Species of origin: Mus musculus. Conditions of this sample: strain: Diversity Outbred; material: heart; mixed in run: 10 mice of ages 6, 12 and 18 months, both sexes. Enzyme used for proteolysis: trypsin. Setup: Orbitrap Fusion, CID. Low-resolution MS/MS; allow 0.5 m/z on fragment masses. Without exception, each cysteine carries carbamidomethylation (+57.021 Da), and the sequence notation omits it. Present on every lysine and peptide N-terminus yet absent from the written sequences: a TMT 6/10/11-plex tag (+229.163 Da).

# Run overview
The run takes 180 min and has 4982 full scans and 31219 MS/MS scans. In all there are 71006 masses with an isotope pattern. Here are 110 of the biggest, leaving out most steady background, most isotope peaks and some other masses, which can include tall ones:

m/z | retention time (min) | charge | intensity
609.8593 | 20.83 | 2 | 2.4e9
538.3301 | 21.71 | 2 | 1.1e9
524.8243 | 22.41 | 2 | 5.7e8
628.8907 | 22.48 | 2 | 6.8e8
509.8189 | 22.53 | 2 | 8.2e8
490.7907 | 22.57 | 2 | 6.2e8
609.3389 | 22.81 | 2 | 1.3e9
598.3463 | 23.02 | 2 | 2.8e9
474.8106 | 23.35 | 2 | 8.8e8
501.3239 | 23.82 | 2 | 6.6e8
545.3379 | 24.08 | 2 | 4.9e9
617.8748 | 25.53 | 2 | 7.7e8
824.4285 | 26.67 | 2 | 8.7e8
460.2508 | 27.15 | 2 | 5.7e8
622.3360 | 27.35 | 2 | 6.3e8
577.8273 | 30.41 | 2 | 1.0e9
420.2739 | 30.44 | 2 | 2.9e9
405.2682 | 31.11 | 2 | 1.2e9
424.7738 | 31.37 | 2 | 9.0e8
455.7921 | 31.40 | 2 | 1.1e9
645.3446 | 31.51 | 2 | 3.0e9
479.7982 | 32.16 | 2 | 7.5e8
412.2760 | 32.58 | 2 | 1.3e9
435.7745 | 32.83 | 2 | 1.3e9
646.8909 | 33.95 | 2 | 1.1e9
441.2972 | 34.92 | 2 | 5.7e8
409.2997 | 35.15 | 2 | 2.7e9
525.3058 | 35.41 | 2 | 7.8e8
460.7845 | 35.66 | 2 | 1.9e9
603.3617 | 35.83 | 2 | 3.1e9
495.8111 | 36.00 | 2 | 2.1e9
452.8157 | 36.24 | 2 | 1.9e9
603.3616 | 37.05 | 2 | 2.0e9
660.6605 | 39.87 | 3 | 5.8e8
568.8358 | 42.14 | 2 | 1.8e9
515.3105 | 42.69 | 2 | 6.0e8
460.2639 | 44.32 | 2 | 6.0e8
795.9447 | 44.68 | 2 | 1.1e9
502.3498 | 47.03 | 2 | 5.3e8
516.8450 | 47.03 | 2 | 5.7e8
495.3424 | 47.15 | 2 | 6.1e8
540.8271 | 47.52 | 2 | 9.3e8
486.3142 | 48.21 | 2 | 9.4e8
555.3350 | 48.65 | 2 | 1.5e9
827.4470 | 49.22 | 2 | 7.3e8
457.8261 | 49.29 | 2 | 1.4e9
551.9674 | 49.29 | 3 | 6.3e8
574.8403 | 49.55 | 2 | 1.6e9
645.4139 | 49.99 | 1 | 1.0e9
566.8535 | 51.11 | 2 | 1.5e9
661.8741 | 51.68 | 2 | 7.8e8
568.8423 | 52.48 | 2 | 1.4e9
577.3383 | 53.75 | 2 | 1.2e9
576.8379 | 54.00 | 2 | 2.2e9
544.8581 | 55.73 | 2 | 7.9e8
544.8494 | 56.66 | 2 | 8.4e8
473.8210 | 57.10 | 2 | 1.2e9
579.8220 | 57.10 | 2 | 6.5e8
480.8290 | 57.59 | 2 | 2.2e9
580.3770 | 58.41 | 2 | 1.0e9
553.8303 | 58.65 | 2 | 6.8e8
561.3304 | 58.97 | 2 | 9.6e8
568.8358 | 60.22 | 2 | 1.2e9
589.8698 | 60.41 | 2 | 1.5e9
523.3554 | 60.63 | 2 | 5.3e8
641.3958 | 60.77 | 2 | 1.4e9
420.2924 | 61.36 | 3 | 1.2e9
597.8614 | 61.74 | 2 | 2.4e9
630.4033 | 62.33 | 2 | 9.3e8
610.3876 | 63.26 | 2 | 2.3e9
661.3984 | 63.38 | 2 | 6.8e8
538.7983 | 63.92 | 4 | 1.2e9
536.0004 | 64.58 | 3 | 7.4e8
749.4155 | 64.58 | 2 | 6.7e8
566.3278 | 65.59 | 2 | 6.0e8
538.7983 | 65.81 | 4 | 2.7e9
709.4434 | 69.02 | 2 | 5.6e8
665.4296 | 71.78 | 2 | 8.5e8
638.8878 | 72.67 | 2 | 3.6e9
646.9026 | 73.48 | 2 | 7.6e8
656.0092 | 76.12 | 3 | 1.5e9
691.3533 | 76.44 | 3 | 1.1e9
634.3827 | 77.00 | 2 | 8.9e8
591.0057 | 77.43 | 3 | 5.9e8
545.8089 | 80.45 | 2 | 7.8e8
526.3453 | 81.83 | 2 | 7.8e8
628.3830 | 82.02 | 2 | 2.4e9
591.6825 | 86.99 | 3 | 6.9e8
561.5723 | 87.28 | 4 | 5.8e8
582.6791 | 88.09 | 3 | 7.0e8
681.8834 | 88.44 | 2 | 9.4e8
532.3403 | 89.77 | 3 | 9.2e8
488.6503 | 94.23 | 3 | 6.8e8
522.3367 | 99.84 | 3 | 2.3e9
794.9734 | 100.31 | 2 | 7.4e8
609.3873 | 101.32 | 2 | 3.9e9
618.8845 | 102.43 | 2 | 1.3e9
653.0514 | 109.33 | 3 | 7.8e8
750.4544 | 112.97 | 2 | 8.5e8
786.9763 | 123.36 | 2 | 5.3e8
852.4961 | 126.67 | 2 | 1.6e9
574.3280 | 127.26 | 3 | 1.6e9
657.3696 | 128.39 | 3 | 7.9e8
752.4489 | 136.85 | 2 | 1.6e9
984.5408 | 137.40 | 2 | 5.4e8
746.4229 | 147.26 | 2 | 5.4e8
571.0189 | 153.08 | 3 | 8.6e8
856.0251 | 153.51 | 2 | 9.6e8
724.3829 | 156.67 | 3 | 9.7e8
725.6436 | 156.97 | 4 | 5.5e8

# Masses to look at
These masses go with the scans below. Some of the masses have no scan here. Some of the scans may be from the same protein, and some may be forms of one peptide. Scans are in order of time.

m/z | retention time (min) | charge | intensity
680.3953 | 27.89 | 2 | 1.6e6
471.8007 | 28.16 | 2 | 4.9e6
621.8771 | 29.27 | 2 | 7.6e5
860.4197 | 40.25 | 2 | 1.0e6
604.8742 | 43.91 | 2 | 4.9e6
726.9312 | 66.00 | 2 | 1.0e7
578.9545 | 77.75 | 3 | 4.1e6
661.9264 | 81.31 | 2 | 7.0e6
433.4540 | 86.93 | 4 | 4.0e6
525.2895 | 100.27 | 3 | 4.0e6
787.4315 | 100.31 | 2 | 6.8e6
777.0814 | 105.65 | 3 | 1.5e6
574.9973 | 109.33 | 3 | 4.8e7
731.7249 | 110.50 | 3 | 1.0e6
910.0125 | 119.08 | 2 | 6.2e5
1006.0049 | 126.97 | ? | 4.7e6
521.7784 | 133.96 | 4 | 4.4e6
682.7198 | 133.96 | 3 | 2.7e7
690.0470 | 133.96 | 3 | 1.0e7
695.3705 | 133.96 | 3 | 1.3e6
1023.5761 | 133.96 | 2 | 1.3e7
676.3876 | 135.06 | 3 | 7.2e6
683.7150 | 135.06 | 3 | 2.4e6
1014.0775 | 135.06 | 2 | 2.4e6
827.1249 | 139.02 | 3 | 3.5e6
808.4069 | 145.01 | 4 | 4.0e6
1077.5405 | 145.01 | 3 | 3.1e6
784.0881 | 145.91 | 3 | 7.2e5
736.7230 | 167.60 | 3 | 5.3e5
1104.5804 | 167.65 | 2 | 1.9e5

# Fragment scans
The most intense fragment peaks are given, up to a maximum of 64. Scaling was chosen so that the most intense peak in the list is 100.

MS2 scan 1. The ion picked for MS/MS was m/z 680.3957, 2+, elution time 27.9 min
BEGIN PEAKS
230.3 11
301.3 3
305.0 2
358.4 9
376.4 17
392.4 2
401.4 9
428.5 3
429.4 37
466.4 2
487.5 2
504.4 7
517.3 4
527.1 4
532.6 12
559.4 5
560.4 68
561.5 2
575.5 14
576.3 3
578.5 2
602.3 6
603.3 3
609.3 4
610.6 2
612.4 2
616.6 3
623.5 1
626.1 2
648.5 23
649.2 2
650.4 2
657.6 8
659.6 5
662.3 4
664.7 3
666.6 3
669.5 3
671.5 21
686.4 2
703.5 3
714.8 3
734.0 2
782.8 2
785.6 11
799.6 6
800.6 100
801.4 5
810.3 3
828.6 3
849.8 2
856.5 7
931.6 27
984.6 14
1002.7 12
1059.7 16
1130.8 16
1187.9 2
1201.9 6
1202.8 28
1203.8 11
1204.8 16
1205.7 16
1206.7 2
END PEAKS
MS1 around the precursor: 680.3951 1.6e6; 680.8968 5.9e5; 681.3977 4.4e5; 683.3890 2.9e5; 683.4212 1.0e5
Possible sequences:
  AGAMPQAQK (near certain, 99%)
Assigned peaks:
- b1, 301.3
- b2, 358.4
- y1, 376.4
- a3, 401.4
- b3, 429.4
- y6(2+), 466.4
- y2-NH3, 487.5
- y2, 504.4
- b4, 560.4
- b4 13C, 561.5
- y3, 575.5
- y3 13C, 576.3
- b5, 657.6
- parent-H2O(2+), 671.5
- y4, 703.5
- b6, 785.6
- y5, 800.6
- a7, 828.6
- b7, 856.5
- y6, 931.6
- b8, 984.6
- y7, 1002.7
- y8, 1059.7

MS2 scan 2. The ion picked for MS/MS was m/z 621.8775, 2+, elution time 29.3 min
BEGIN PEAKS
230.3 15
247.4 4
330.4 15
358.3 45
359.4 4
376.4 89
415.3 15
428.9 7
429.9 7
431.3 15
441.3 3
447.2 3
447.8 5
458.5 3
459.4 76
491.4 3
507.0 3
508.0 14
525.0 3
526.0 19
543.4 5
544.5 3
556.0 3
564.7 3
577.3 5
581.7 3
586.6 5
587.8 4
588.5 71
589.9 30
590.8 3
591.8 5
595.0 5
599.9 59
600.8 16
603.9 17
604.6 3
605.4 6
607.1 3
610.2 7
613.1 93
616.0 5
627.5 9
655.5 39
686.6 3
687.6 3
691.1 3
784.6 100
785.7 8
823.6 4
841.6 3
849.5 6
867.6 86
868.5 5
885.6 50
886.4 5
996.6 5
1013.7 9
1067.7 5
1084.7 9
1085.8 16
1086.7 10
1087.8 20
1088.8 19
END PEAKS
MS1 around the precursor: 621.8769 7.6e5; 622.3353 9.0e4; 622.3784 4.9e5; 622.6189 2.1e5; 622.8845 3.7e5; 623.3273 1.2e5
Possible sequences:
  QTPVPDK (very likely, 90%)
Assigned peaks:
- a1, 330.4
- b1, 358.3
- y1, 376.4
- a2, 431.3
- b2-H2O, 441.3
- b2, 459.4
- y2, 491.4
- y3, 588.5
- parent-H2O(2+), 613.1
- b4, 655.5
- y5, 784.6
- y5 13C, 785.7
- b6-H2O, 849.5
- b6, 867.6
- y6, 885.6

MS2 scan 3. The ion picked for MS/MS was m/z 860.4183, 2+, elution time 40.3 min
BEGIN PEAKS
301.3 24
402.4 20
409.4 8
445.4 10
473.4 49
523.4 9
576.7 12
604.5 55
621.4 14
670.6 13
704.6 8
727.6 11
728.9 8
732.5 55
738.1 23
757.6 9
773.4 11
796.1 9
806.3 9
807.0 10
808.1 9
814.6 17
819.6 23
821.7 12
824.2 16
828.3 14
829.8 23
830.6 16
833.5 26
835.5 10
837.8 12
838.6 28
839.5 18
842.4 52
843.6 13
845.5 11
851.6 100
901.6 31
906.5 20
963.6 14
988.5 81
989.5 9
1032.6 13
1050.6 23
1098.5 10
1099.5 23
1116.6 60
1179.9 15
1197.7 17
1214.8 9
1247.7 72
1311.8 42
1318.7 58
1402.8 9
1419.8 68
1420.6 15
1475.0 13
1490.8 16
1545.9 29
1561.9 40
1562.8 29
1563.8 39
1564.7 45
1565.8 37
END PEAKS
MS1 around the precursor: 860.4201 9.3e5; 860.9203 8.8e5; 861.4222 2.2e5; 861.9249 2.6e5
Possible sequences:
  ATAMQSSGSFNYAR (near certain, 99%)
Assigned peaks:
- b1, 301.3
- b2, 402.4
- y3, 409.4
- a3, 445.4
- b3, 473.4
- y4, 523.4
- b4, 604.5
- y5, 670.6
- a5, 704.6
- b5, 732.5
- y6, 757.6
- y7, 814.6
- b6, 819.6
- parent-H2O(2+), 851.6
- y8, 901.6
- b7, 906.5
- b8, 963.6
- y9, 988.5
- y9 13C, 989.5
- b9-H2O, 1032.6
- b9, 1050.6
- y10, 1116.6
- b10, 1197.7
- y11, 1247.7
- b11, 1311.8
- y12, 1318.7
- y13, 1419.8
- y13 13C, 1420.6
- b13, 1545.9

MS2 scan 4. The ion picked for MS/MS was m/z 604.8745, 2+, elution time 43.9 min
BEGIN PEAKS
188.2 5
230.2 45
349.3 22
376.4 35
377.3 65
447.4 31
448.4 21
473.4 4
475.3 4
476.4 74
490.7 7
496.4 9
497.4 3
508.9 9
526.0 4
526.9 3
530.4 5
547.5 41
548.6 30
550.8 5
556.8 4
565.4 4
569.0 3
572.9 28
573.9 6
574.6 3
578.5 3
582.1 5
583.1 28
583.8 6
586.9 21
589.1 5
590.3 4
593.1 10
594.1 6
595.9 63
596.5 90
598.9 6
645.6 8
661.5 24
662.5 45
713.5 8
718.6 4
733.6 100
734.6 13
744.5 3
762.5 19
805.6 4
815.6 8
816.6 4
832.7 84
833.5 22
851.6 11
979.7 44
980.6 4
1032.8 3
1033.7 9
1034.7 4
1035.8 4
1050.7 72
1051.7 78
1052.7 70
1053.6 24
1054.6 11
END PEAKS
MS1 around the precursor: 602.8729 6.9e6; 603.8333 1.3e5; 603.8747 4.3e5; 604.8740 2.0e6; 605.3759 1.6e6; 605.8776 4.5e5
Possible sequences:
  FVANTAK (near certain, 99%)
Assigned peaks:
- a1, 349.3
- y1, 376.4
- b1, 377.3
- y2, 447.4
- b2, 476.4
- b3, 547.5
- parent-H2O(2+), 595.9
- y4-NH3, 645.6
- b4, 661.5
- y4, 662.5
- y5, 733.6
- y5 13C, 734.6
- b5-H2O, 744.5
- b5, 762.5
- a6, 805.6
- y6, 832.7

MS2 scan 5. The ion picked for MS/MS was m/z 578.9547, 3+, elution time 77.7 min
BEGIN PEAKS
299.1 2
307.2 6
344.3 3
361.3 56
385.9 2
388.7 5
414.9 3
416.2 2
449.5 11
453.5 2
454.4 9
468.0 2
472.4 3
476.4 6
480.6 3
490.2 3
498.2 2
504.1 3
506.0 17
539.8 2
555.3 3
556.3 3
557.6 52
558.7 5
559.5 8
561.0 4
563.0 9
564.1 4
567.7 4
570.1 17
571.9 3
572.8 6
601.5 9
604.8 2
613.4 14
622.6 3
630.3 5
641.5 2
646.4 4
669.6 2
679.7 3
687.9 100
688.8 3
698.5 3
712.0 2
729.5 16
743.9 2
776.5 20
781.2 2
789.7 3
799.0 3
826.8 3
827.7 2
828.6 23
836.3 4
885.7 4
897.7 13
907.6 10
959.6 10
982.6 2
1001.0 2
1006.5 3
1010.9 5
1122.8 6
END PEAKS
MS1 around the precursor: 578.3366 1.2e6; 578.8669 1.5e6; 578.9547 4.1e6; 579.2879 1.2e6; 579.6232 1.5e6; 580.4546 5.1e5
Possible sequences:
  EIEQVMYHDWR (near certain, 99%)
Assigned peaks:
- y2-NH3, 344.3
- y2, 361.3
- b5(2+), 414.9
- b2-H2O or y6(2+), 454.4
- b2, 472.4
- y3, 476.4
- b3, 601.5
- y4, 613.4
- b9(2+), 687.9
- b4, 729.5
- y5, 776.5
- b5, 828.6
- y6, 907.6
- b6, 959.6
- y7, 1006.5
- b7, 1122.8

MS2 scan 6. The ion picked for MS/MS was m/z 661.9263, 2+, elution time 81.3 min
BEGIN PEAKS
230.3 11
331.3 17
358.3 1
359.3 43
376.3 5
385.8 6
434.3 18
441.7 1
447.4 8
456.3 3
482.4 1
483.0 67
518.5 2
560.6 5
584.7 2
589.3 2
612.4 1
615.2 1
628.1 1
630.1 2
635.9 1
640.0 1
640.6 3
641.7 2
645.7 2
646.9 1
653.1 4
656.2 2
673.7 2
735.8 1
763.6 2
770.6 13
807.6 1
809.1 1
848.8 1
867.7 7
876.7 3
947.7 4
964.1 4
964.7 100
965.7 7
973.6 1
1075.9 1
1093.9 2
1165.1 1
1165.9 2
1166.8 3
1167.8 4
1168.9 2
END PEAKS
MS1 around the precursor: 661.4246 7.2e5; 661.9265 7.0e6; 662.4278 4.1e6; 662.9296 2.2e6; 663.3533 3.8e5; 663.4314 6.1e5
Possible sequences:
  EPPPLLAK (near certain, 99%)
Assigned peaks:
- a1, 331.3
- b1, 359.3
- y1, 376.3
- y5(2+), 385.8
- y6(2+), 434.3
- y2, 447.4
- b2, 456.3
- y7(2+), 483.0
- y3, 560.6
- parent-H2O(2+), 653.1
- b5, 763.6
- y5, 770.6
- y6, 867.7
- b6, 876.7
- y7, 964.7
- y7 13C, 965.7

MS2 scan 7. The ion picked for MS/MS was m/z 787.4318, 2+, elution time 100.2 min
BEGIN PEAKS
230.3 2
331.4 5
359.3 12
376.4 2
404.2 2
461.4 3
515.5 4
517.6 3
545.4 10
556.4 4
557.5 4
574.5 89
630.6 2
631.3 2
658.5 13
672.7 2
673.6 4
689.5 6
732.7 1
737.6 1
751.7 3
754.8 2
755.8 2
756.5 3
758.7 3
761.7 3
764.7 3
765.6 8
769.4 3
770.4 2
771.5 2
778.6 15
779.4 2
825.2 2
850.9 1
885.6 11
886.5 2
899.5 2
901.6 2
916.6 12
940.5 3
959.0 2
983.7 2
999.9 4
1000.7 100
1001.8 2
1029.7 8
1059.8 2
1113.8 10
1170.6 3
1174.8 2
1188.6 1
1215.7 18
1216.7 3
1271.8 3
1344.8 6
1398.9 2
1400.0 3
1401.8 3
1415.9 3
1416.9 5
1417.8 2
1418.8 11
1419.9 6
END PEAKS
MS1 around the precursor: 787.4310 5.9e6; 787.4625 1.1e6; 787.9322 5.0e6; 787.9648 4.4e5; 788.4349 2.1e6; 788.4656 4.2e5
Possible sequences:
  EWLQVDLGTQR (near certain, 99%)
Assigned peaks:
- a1, 331.4
- b1, 359.3
- y4, 461.4
- y9(2+), 515.5
- b2, 545.4
- y5-H2O, 556.4
- y5, 574.5
- b3, 658.5
- y6, 689.5
- a4, 758.7
- b4-NH3, 769.4
- parent-H2O(2+), 778.6
- b5, 885.6
- b5 13C, 886.5
- y8-NH3, 899.5
- y8, 916.6
- b6, 1000.7
- b6 13C, 1001.8
- y9, 1029.7
- b7, 1113.8
- b8, 1170.6
- y10, 1215.7
- y10 13C, 1216.7
- b9, 1271.8
- b10, 1400.0

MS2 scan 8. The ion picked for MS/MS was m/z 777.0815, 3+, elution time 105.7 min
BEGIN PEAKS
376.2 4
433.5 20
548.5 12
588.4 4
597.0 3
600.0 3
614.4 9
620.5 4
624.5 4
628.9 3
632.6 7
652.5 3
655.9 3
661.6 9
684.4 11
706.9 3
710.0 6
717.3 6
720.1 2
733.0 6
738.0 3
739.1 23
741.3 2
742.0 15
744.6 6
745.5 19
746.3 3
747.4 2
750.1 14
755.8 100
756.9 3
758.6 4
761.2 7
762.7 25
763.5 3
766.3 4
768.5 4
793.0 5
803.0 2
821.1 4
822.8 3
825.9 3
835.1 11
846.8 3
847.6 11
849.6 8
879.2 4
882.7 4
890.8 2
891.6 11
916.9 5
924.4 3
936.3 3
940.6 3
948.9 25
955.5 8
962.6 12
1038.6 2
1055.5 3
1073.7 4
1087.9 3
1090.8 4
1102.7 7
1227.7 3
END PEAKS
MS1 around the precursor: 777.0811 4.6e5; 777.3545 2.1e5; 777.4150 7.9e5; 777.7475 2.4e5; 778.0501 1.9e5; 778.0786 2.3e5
Possible sequences:
  SVSELPIM(ox)HQDWLN(deam)GK (near certain, 98%)
Assigned peaks:
- y2, 433.5
- y3, 548.5
- y8(2+) or b4-H2O, 614.4
- b9(2+), 620.5
- b4, 632.6
- y4, 661.6
- b10(2+), 684.4
- b11(2+), 742.0
- y10(2+), 744.6
- b5, 745.5
- b5 13C, 746.3
- y11(2+), 793.0
- b12(2+), 835.1
- y5, 847.6
- y12(2+), 849.6
- b13(2+), 891.6
- b14(2+) or y14-H2O(2+), 948.9
- y6, 962.6
- y7-NH3, 1073.7
- y7, 1090.8
- b8, 1102.7
- y8, 1227.7

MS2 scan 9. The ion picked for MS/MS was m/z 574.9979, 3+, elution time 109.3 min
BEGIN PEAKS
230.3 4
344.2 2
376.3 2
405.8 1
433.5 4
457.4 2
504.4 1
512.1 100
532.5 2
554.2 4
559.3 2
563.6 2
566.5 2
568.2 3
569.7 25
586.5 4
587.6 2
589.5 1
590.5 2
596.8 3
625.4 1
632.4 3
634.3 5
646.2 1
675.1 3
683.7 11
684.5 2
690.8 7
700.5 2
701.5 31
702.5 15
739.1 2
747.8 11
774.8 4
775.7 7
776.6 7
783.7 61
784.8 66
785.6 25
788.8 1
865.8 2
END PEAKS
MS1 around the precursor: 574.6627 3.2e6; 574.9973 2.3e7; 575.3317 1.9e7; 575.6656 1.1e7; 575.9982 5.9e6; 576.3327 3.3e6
Possible sequences: no confident match

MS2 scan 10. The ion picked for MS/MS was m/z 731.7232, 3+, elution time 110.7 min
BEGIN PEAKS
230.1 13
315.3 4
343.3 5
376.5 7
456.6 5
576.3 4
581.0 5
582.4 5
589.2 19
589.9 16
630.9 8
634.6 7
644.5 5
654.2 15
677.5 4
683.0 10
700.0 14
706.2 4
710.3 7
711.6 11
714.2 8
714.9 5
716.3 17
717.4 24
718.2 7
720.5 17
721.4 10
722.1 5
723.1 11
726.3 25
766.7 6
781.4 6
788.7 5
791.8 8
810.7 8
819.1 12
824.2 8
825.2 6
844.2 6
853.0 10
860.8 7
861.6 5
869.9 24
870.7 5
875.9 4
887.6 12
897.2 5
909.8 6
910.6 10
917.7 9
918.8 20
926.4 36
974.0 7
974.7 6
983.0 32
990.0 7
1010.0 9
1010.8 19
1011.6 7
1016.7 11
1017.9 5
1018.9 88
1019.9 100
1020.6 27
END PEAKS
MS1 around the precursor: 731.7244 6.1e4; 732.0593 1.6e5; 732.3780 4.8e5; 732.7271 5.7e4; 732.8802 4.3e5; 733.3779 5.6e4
Possible sequences: unknown

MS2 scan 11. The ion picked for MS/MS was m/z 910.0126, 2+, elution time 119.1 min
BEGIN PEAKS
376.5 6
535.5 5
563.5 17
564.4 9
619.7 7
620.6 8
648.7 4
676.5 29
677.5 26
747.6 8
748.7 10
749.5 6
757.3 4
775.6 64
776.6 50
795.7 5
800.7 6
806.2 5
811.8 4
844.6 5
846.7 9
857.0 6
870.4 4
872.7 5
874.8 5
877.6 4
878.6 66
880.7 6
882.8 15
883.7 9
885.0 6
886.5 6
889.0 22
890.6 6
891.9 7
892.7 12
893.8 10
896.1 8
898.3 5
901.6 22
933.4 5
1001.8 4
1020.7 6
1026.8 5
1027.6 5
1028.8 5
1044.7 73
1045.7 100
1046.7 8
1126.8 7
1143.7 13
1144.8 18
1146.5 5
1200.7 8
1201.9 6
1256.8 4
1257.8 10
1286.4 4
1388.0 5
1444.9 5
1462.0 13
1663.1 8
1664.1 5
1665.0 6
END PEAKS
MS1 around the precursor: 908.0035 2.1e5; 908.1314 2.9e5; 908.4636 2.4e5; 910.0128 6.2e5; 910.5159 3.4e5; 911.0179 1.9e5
Possible sequences:
  EGFLVPQAEWGK (near certain, 99%)
Assigned peaks:
- y1, 376.5
- a3, 535.5
- b3, 563.5
- b4, 676.5
- a5, 747.6
- y4, 748.7
- b5, 775.6
- a6, 844.6
- b6, 872.7
- y7-H2O, 1026.8
- y7-NH3, 1027.6
- y7, 1044.7
- y8, 1143.7
- b9, 1200.7
- b9 13C, 1201.9
- y9, 1256.8

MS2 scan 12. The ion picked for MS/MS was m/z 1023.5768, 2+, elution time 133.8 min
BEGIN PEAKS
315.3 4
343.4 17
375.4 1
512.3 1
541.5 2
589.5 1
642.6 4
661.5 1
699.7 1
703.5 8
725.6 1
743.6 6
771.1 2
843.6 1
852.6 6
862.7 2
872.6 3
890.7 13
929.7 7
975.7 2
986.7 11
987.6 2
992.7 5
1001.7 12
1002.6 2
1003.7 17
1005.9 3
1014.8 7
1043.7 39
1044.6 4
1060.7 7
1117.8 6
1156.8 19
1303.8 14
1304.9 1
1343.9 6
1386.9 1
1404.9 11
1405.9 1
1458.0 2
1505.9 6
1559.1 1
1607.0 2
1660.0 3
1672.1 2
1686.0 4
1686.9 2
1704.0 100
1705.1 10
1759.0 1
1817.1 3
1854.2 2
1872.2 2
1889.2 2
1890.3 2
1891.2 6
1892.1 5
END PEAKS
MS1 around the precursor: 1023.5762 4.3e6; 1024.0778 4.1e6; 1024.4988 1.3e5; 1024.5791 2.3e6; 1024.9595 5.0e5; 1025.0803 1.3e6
Possible sequences:
  LPTTTFIGGPENTLSLR (near certain, 99%)
Assigned peaks:
- a1, 315.3
- b1, 343.4
- y3, 375.4
- y5, 589.5
- b4, 642.6
- y6, 703.5
- b5, 743.6
- y16(2+), 852.6
- a6, 862.7
- b6-H2O, 872.6
- b6, 890.7
- y8, 929.7
- y9, 986.7
- y9 13C, 987.6
- b7, 1003.7
- parent-H2O(2+), 1014.8
- y10, 1043.7
- y10 13C, 1044.6
- b8, 1060.7
- b9, 1117.8
- y11, 1156.8
- y12, 1303.8
- y12 13C, 1304.9
- b11, 1343.9
- y13-H2O, 1386.9
- y13, 1404.9
- y13 13C, 1405.9
- b12, 1458.0
- y14, 1505.9
- b13, 1559.1
- y15, 1607.0
- b14, 1672.1
- y16-H2O, 1686.0
- y16, 1704.0
- y16 13C, 1705.1
- b16-H2O, 1854.2
- b16, 1872.2

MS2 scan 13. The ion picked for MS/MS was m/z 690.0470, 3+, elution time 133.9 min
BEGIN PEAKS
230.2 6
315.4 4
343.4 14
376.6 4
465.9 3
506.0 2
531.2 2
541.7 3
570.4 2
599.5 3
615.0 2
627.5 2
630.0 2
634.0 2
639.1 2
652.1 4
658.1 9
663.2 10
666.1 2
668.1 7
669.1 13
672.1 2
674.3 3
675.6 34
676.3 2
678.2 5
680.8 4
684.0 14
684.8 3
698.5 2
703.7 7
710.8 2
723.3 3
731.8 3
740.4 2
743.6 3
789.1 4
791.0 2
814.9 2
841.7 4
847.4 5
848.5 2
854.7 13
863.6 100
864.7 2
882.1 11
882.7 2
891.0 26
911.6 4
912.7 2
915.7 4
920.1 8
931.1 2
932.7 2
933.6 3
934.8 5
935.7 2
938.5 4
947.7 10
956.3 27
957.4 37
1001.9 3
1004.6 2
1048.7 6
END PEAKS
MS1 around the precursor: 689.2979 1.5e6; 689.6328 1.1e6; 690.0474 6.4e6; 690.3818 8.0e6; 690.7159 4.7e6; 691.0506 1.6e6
Possible sequences:
  LPTTTFIGGPENTLSLR plus a sodium ion in place of a proton (+21.982 Da), site not determined (toss-up, 40%)
Assigned peaks:
- a1, 315.4
- b1, 343.4
- b3, 541.7
- y6, 703.7
- b5, 743.6
- y7, 854.7
- y16(2+), 863.6
- b15-H2O(2+), 882.1
- b6 or b15(2+), 891.0
- b16(2+), 947.7

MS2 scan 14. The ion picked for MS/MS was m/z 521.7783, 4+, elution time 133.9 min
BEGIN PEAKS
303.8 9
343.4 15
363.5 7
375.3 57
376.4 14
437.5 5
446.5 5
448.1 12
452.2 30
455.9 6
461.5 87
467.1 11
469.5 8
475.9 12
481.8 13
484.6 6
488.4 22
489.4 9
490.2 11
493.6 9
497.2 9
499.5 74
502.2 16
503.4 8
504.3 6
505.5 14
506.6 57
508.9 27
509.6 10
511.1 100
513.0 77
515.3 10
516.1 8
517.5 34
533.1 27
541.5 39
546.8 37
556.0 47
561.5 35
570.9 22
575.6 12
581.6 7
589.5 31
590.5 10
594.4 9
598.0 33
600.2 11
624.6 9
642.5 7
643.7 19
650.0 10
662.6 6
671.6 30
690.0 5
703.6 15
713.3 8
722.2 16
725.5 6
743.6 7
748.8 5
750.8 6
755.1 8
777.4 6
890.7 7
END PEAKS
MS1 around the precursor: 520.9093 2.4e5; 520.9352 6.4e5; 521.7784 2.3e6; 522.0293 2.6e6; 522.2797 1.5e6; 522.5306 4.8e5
Compared with scan 12, this peptide measures about 37.95 Da heavier. The peaks in common include scan 12's b1, b4, b5, b6, y3, y5 and y6.
Possible sequences:
  LPTTTFIGGPENTLSLR with a calcium ion in place of two protons (+37.947 Da); the site is not settled (very likely, 90%)
Assigned peaks:
- b1, 343.4
- y3, 375.3
- y3 13C, 376.4
- y8(2+), 484.6
- y4, 488.4
- y4 13C, 489.4
- y9(2+), 513.0
- parent-H2O(4+), 517.5
- b3 or y10(2+), 541.5
- y5, 589.5
- y5 13C, 590.5
- y11(2+), 598.0
- b4-H2O, 624.6
- b4, 642.5
- y12(2+), 671.6
- y6, 703.6
- y13(2+), 722.2
- b5-H2O, 725.5
- b5, 743.6
- b6, 890.7

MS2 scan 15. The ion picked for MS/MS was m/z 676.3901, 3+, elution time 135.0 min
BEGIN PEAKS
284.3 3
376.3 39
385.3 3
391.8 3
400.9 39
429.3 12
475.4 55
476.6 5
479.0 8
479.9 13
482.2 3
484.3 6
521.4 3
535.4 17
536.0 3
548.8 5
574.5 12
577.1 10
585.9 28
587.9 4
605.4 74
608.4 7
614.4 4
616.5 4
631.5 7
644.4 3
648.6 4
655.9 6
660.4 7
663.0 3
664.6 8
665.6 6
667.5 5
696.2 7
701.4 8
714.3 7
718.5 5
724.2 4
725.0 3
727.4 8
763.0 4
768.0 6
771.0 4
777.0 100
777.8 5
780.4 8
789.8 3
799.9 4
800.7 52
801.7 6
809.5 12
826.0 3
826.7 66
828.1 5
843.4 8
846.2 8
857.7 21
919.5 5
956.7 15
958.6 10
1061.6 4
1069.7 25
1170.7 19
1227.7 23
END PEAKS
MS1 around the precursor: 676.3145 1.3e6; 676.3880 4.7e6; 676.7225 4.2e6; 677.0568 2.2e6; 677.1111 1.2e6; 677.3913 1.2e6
Possible sequences:
  DTSYLFITGPEVVK (near certain, 99%)
Assigned peaks:
- y1, 376.3
- y5(2+), 400.9
- y6(2+) or b2-NH3, 429.3
- y2, 475.4
- y2 13C, 476.6
- b6(2+), 479.0
- y7(2+), 479.9
- b7(2+), 535.4
- y3, 574.5
- b8-H2O(2+), 577.1
- b8(2+), 585.9
- b9-H2O(2+), 605.4
- b9(2+), 614.4
- b10(2+), 663.0
- b11-H2O(2+), 718.5
- b11(2+), 727.4
- b12-H2O(2+), 768.0
- b12(2+), 777.0
- y5, 800.7
- y5 13C, 801.7
- b5, 809.5
- b13(2+), 826.7
- y6, 857.7
- b6, 956.7
- y7, 958.6
- b7, 1069.7
- b8, 1170.7
- b9, 1227.7

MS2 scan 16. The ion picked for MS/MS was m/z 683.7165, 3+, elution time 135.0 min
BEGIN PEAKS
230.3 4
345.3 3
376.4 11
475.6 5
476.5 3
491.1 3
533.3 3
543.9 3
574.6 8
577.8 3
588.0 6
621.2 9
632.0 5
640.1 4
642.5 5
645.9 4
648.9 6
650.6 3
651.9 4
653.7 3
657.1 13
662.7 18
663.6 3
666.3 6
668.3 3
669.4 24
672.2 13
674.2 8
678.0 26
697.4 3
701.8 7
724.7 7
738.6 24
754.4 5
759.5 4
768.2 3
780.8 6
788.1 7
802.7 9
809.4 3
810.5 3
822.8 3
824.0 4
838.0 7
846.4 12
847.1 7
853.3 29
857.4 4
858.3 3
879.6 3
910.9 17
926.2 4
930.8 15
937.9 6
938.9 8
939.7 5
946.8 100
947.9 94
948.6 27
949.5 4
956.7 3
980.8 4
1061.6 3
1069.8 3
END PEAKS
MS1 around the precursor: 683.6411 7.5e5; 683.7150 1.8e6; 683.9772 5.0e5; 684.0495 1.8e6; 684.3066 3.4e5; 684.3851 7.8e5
Compared with scan 15, this peptide measures about 21.98 Da heavier. The peaks in common include scan 15's b5, b10(2+), y1 and y3. Shifted by that mass, divided by the ion's charge: that scan's b11(2+) to 738.6, y6 to 879.6.
Possible sequences:
  DTSYLFITGPEVVK, carrying a sodium ion in place of a proton (+21.982 Da) at an undetermined site (very likely, 90%)
Assigned peaks:
- b1, 345.3
- y1, 376.4
- b3, 533.3
- y3, 574.6
- y9(2+), 621.2
- b10(2+), 662.7
- b11(2+), 738.6
- y12(2+), 802.7
- b5, 809.4
- y13(2+), 853.3
- y6, 879.6

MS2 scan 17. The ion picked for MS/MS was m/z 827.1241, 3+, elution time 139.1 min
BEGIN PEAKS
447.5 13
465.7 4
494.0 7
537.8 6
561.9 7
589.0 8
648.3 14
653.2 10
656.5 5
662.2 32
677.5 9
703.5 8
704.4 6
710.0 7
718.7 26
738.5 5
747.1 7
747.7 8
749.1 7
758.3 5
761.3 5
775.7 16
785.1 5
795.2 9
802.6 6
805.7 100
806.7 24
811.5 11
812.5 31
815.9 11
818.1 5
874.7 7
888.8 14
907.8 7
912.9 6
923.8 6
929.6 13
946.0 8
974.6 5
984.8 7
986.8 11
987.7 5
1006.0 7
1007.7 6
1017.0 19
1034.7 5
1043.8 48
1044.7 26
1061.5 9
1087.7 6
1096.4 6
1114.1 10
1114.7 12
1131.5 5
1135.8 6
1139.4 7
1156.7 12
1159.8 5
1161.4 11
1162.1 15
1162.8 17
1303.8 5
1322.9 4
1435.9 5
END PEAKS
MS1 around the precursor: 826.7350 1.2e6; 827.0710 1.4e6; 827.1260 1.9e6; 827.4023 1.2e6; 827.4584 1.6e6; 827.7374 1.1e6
Possible sequences:
  EFRLPTTTFIGGPENTLSLR at M+1 (near certain, 99%)
Assigned peaks:
- y9(2+), 494.0
- b9(2+), 662.2
- y6, 703.5
- b10(2+), 718.7
- b11(2+), 747.1
- b4 or b12(2+), 775.7
- y15-H2O(2+), 795.2
- b14(2+), 888.8
- y8, 929.6
- y9, 986.8
- y9 13C, 987.7
- y10, 1043.8
- y10 13C, 1044.7
- b18(2+), 1096.4
- y11, 1156.7
- y12, 1303.8
- b9, 1322.9
- b10, 1435.9

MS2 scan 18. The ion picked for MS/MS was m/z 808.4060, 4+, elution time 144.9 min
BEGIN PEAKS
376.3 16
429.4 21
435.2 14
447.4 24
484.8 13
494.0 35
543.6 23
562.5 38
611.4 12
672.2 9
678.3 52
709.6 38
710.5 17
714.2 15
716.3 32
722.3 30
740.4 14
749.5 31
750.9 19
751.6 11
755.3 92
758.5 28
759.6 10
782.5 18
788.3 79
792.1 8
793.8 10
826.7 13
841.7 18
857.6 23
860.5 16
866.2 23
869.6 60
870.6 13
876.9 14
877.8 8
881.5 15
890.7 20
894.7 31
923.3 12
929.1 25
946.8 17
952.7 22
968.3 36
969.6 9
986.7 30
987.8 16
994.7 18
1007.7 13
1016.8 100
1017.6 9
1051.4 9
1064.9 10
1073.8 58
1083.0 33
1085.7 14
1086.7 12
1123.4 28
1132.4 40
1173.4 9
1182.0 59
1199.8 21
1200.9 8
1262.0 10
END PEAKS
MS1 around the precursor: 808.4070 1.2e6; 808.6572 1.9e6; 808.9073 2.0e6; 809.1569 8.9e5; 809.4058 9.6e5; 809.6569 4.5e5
Possible sequences:
  IDATQVEVNPFGETPEGQVVCFDAK with a sodium ion in place of a proton (+21.982 Da) (unlocalised) (very likely, 90%)
Assigned peaks:
- y1, 376.3
- y2-H2O or b6(2+), 429.4
- y2, 447.4
- y3, 562.5
- y4, 709.6
- y4 13C, 710.5
- b5, 758.5
- b5 13C, 759.6
- b13(2+), 826.7
- b6, 857.6
- y13(2+), 866.2
- y5, 869.6
- y5 13C, 870.6
- b14(2+), 876.9
- y14(2+), 894.7
- y15(2+), 968.3
- b7-NH3, 969.6
- b7, 986.7
- b7 13C, 987.8
- y16-H2O(2+), 1007.7
- y16(2+), 1016.8
- y17(2+), 1073.8
- b18(2+), 1083.0
- b8, 1085.7
- b8 13C, 1086.7
- y18(2+) or b19-H2O(2+), 1123.4
- b19(2+), 1132.4
- b20(2+), 1182.0
- b9, 1199.8
- b9 13C, 1200.9
- b21(2+), 1262.0

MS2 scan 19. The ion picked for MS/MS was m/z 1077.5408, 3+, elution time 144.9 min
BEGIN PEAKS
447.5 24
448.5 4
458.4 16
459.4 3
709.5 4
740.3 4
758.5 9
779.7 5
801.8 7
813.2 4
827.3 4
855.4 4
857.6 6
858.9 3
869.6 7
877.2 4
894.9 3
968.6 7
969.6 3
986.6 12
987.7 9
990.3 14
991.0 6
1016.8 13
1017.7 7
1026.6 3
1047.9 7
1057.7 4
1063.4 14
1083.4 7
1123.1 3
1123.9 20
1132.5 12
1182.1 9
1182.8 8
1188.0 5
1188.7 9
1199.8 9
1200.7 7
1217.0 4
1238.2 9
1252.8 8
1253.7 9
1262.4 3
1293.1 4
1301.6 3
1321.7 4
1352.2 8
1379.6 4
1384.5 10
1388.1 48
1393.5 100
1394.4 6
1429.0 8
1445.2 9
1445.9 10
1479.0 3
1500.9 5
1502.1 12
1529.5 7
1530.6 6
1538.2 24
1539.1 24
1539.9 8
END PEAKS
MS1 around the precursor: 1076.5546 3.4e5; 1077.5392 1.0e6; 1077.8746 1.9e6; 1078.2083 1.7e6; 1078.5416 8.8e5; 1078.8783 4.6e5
The same neutral mass as scan 18, in a different charge state and at about the same time. A modification may sit on another residue here, which would move the fragments between the two sites. The peaks in common include scan 18's b6, b7, b9, b19(2+), y2, y4, y5 and y16(2+).
Possible sequences:
  IDATQVEVNPFGETPEGQVVCFDAK plus a sodium ion in place of a proton (+21.982 Da), site not determined (very likely, 90%)
Assigned peaks:
- y2, 447.5
- y2 13C, 448.5
- b2, 458.4
- b2 13C, 459.4
- y4, 709.5
- b5, 758.5
- b6, 857.6
- y5, 869.6
- b7, 986.6
- b7 13C, 987.7
- b16(2+), 990.3
- y16(2+), 1016.8
- a8, 1057.7
- b19(2+), 1132.5
- b9-NH3, 1182.8
- b9, 1199.8
- b9 13C, 1200.7

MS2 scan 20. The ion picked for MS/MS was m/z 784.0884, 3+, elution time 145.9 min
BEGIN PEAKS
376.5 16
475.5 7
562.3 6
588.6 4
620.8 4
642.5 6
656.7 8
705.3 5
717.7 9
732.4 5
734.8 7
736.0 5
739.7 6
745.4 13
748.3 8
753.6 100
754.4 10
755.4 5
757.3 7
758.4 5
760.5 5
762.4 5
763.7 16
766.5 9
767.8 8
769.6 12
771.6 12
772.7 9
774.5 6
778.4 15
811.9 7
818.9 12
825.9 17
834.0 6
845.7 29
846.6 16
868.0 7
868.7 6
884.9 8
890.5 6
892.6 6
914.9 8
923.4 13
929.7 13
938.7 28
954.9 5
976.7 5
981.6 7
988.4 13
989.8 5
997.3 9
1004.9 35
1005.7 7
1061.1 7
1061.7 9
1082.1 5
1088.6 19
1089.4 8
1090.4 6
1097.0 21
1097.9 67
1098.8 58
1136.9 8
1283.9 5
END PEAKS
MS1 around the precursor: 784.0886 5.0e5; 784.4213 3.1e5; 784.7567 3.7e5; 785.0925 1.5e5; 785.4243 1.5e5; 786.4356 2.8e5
Possible sequences:
  LYNTCSVFGPDGSLLVK plus a sodium ion in place of a proton (+21.982 Da), site not determined (very likely, 90%)
Assigned peaks:
- y1, 376.5
- y2, 475.5
- y3, 588.6
- y10(2+), 642.5
- b11(2+), 753.6
- y5-NH3, 771.6
- parent-H2O(3+), 778.4
- b13(2+), 825.9
- y6, 845.7
- y6 13C, 846.6
- y15(2+), 923.4
- b15-H2O(2+), 929.7
- b15(2+), 938.7
- b16(2+), 988.4
- y16(2+), 1004.9
- y9, 1136.9

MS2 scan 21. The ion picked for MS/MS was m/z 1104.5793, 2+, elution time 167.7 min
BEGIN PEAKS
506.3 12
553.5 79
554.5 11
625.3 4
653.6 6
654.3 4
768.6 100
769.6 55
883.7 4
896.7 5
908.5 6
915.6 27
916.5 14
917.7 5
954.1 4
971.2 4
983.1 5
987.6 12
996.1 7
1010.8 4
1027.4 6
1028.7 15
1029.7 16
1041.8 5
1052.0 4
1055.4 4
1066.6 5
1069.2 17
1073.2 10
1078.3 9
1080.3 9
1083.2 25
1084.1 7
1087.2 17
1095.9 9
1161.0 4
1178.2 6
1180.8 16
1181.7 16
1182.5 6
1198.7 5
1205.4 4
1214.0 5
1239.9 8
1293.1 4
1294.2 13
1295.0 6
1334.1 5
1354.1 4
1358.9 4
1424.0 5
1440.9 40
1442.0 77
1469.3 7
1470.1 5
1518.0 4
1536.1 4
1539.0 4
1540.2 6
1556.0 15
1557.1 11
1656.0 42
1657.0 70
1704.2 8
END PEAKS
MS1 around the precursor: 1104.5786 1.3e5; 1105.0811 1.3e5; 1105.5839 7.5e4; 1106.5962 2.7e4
Possible sequences:
  EFFN(deam)FLPLSSQDPAPIR (near certain, 99%)
Assigned peaks:
- b2, 506.3
- y5, 553.5
- y5 13C, 554.5
- b3, 653.6
- b4, 768.6
- b4 13C, 769.6
- y8, 883.7
- b5, 915.6
- b5 13C, 916.5
- b6, 1028.7
- parent-H2O(2+), 1095.9
- y11, 1180.8
- y13, 1440.9
- y14, 1556.0
- y14 13C, 1557.1
- b12, 1656.0

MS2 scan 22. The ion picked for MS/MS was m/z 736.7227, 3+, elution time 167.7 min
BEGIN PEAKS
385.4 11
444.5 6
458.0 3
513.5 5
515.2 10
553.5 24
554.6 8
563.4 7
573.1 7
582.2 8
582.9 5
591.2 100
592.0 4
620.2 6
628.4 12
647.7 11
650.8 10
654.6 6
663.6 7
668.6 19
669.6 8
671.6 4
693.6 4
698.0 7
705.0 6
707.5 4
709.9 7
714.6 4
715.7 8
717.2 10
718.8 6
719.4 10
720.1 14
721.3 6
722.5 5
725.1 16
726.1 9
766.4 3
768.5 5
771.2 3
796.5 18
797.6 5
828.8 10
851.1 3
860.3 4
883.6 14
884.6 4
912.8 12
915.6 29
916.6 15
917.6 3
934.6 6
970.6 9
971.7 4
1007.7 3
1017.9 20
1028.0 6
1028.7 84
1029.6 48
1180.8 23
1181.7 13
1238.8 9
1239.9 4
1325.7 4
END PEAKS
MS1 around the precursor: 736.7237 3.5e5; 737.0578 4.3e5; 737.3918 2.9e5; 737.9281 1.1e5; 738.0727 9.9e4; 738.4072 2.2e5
The same neutral mass as scan 21, in a different charge state and at about the same time. The peaks in common include scan 21's b4, b5, b6, y5, y8 and y11.
Possible sequences:
  EFFN(deam)FLPLSSQDPAPIR (likely, 80%)
Assigned peaks:
- y3, 385.4
- y5, 553.5
- y5 13C, 554.6
- y11-H2O(2+), 582.2
- y11(2+), 591.2
- y12(2+), 647.7
- b9-H2O(2+), 654.6
- b9(2+), 663.6
- y6, 668.6
- y6 13C, 669.6
- b10-H2O(2+), 698.0
- b4, 768.5
- b11(2+), 771.2
- y7, 796.5
- y7 13C, 797.6
- b12(2+), 828.8
- y8, 883.6
- y8 13C, 884.6
- b14(2+), 912.8
- b5, 915.6
- b5 13C, 916.6
- y9, 970.6
- y9 13C, 971.7
- b16(2+), 1017.9
- b6, 1028.7
- b6 13C, 1029.6
- y11, 1180.8
- y11 13C, 1181.7
- b8, 1238.8
- b8 13C, 1239.9
- b9, 1325.7

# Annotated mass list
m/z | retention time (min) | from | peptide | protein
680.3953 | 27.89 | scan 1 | AGAMPQAQK | Palld
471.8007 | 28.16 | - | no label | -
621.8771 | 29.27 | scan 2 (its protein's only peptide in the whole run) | QTPVPDK | Kif3a (rests on one peptide)
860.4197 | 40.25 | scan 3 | ATAMQSSGSFNYAR | Palld
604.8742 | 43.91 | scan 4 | FVANTAK | Suclg2
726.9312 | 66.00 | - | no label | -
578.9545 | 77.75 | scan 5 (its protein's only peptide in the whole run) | EIEQVMYHDWR | Mrps34 (rests on one peptide)
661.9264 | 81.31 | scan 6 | EPPPLLAK | Palld
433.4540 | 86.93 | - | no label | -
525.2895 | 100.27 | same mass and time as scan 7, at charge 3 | EWLQVDLGTQR | Mfge8
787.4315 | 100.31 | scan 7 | EWLQVDLGTQR | Mfge8
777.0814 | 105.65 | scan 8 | SVSELPIM(ox)HQDWLN(deam)GK | MAb 31C6 heavy chain (A0A0B6VMB2)
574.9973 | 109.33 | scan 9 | no label | -
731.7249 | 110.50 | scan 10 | no label | -
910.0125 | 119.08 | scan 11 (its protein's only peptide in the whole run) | EGFLVPQAEWGK | Engase (rests on one peptide)
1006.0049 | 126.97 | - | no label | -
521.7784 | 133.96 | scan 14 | LPTTTFIGGPENTLSLR, carrying a calcium ion in place of two protons (+37.947 Da) at an undetermined site | Ogdhl
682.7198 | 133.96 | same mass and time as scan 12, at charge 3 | LPTTTFIGGPENTLSLR | Ogdhl
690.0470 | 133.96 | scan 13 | LPTTTFIGGPENTLSLR with a sodium ion in place of a proton (+21.982 Da); the site is not settled (only a guess) | Ogdhl, if the peptide is right
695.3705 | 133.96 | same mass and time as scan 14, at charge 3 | LPTTTFIGGPENTLSLR, carrying a calcium ion in place of two protons (+37.947 Da) at an undetermined site | Ogdhl
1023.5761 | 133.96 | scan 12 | LPTTTFIGGPENTLSLR | Ogdhl
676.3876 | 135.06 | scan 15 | DTSYLFITGPEVVK | Pccb
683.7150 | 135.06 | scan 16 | DTSYLFITGPEVVK and a sodium ion in place of a proton (+21.982 Da), position not fixed by the fragments | Pccb
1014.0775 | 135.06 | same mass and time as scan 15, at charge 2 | DTSYLFITGPEVVK | Pccb
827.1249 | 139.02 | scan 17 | EFRLPTTTFIGGPENTLSLR at M+1 | Ogdhl
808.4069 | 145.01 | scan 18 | IDATQVEVNPFGETPEGQVVCFDAK and a sodium ion in place of a proton (+21.982 Da), position not fixed by the fragments | Suclg2
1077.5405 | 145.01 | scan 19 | IDATQVEVNPFGETPEGQVVCFDAK with a sodium ion in place of a proton (+21.982 Da) (unlocalised) | Suclg2
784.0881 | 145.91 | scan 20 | LYNTCSVFGPDGSLLVK, carrying a sodium ion in place of a proton (+21.982 Da) at an undetermined site | Nit2
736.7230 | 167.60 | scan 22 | EFFN(deam)FLPLSSQDPAPIR (uncertain) | Pccb, if the peptide is right
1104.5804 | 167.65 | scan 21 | EFFN(deam)FLPLSSQDPAPIR | Pccb

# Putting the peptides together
- Scans 1, 3 and 6: 3 peptides of Palladin (Palld, Q9ET54). These scans cover residues 387-395, 652-659 and 736-749 of its 1408 residues.
- Scans 4, 18 and 19: 2 peptides of Succinate--CoA ligase [GDP-forming] subunit beta, mitochondrial (Suclg2, Q9Z2I8). These scans cover residues 61-67 and 236-260 of its 433 residues.
- Scans 12, 14 and 17: 2 peptides of 2-oxoglutarate dehydrogenase-like, mitochondrial (Ogdhl, E9Q7L0). These scans cover residues 191-210 of its 1029 residues. Scan 13 may belong here too.
- Scans 15, 16 and 21: 2 peptides of Propionyl-CoA carboxylase beta chain, mitochondrial (Pccb, Q99MN9). These scans cover residues 221-234 and 275-291 of its 541 residues. Scan 22 may belong here too.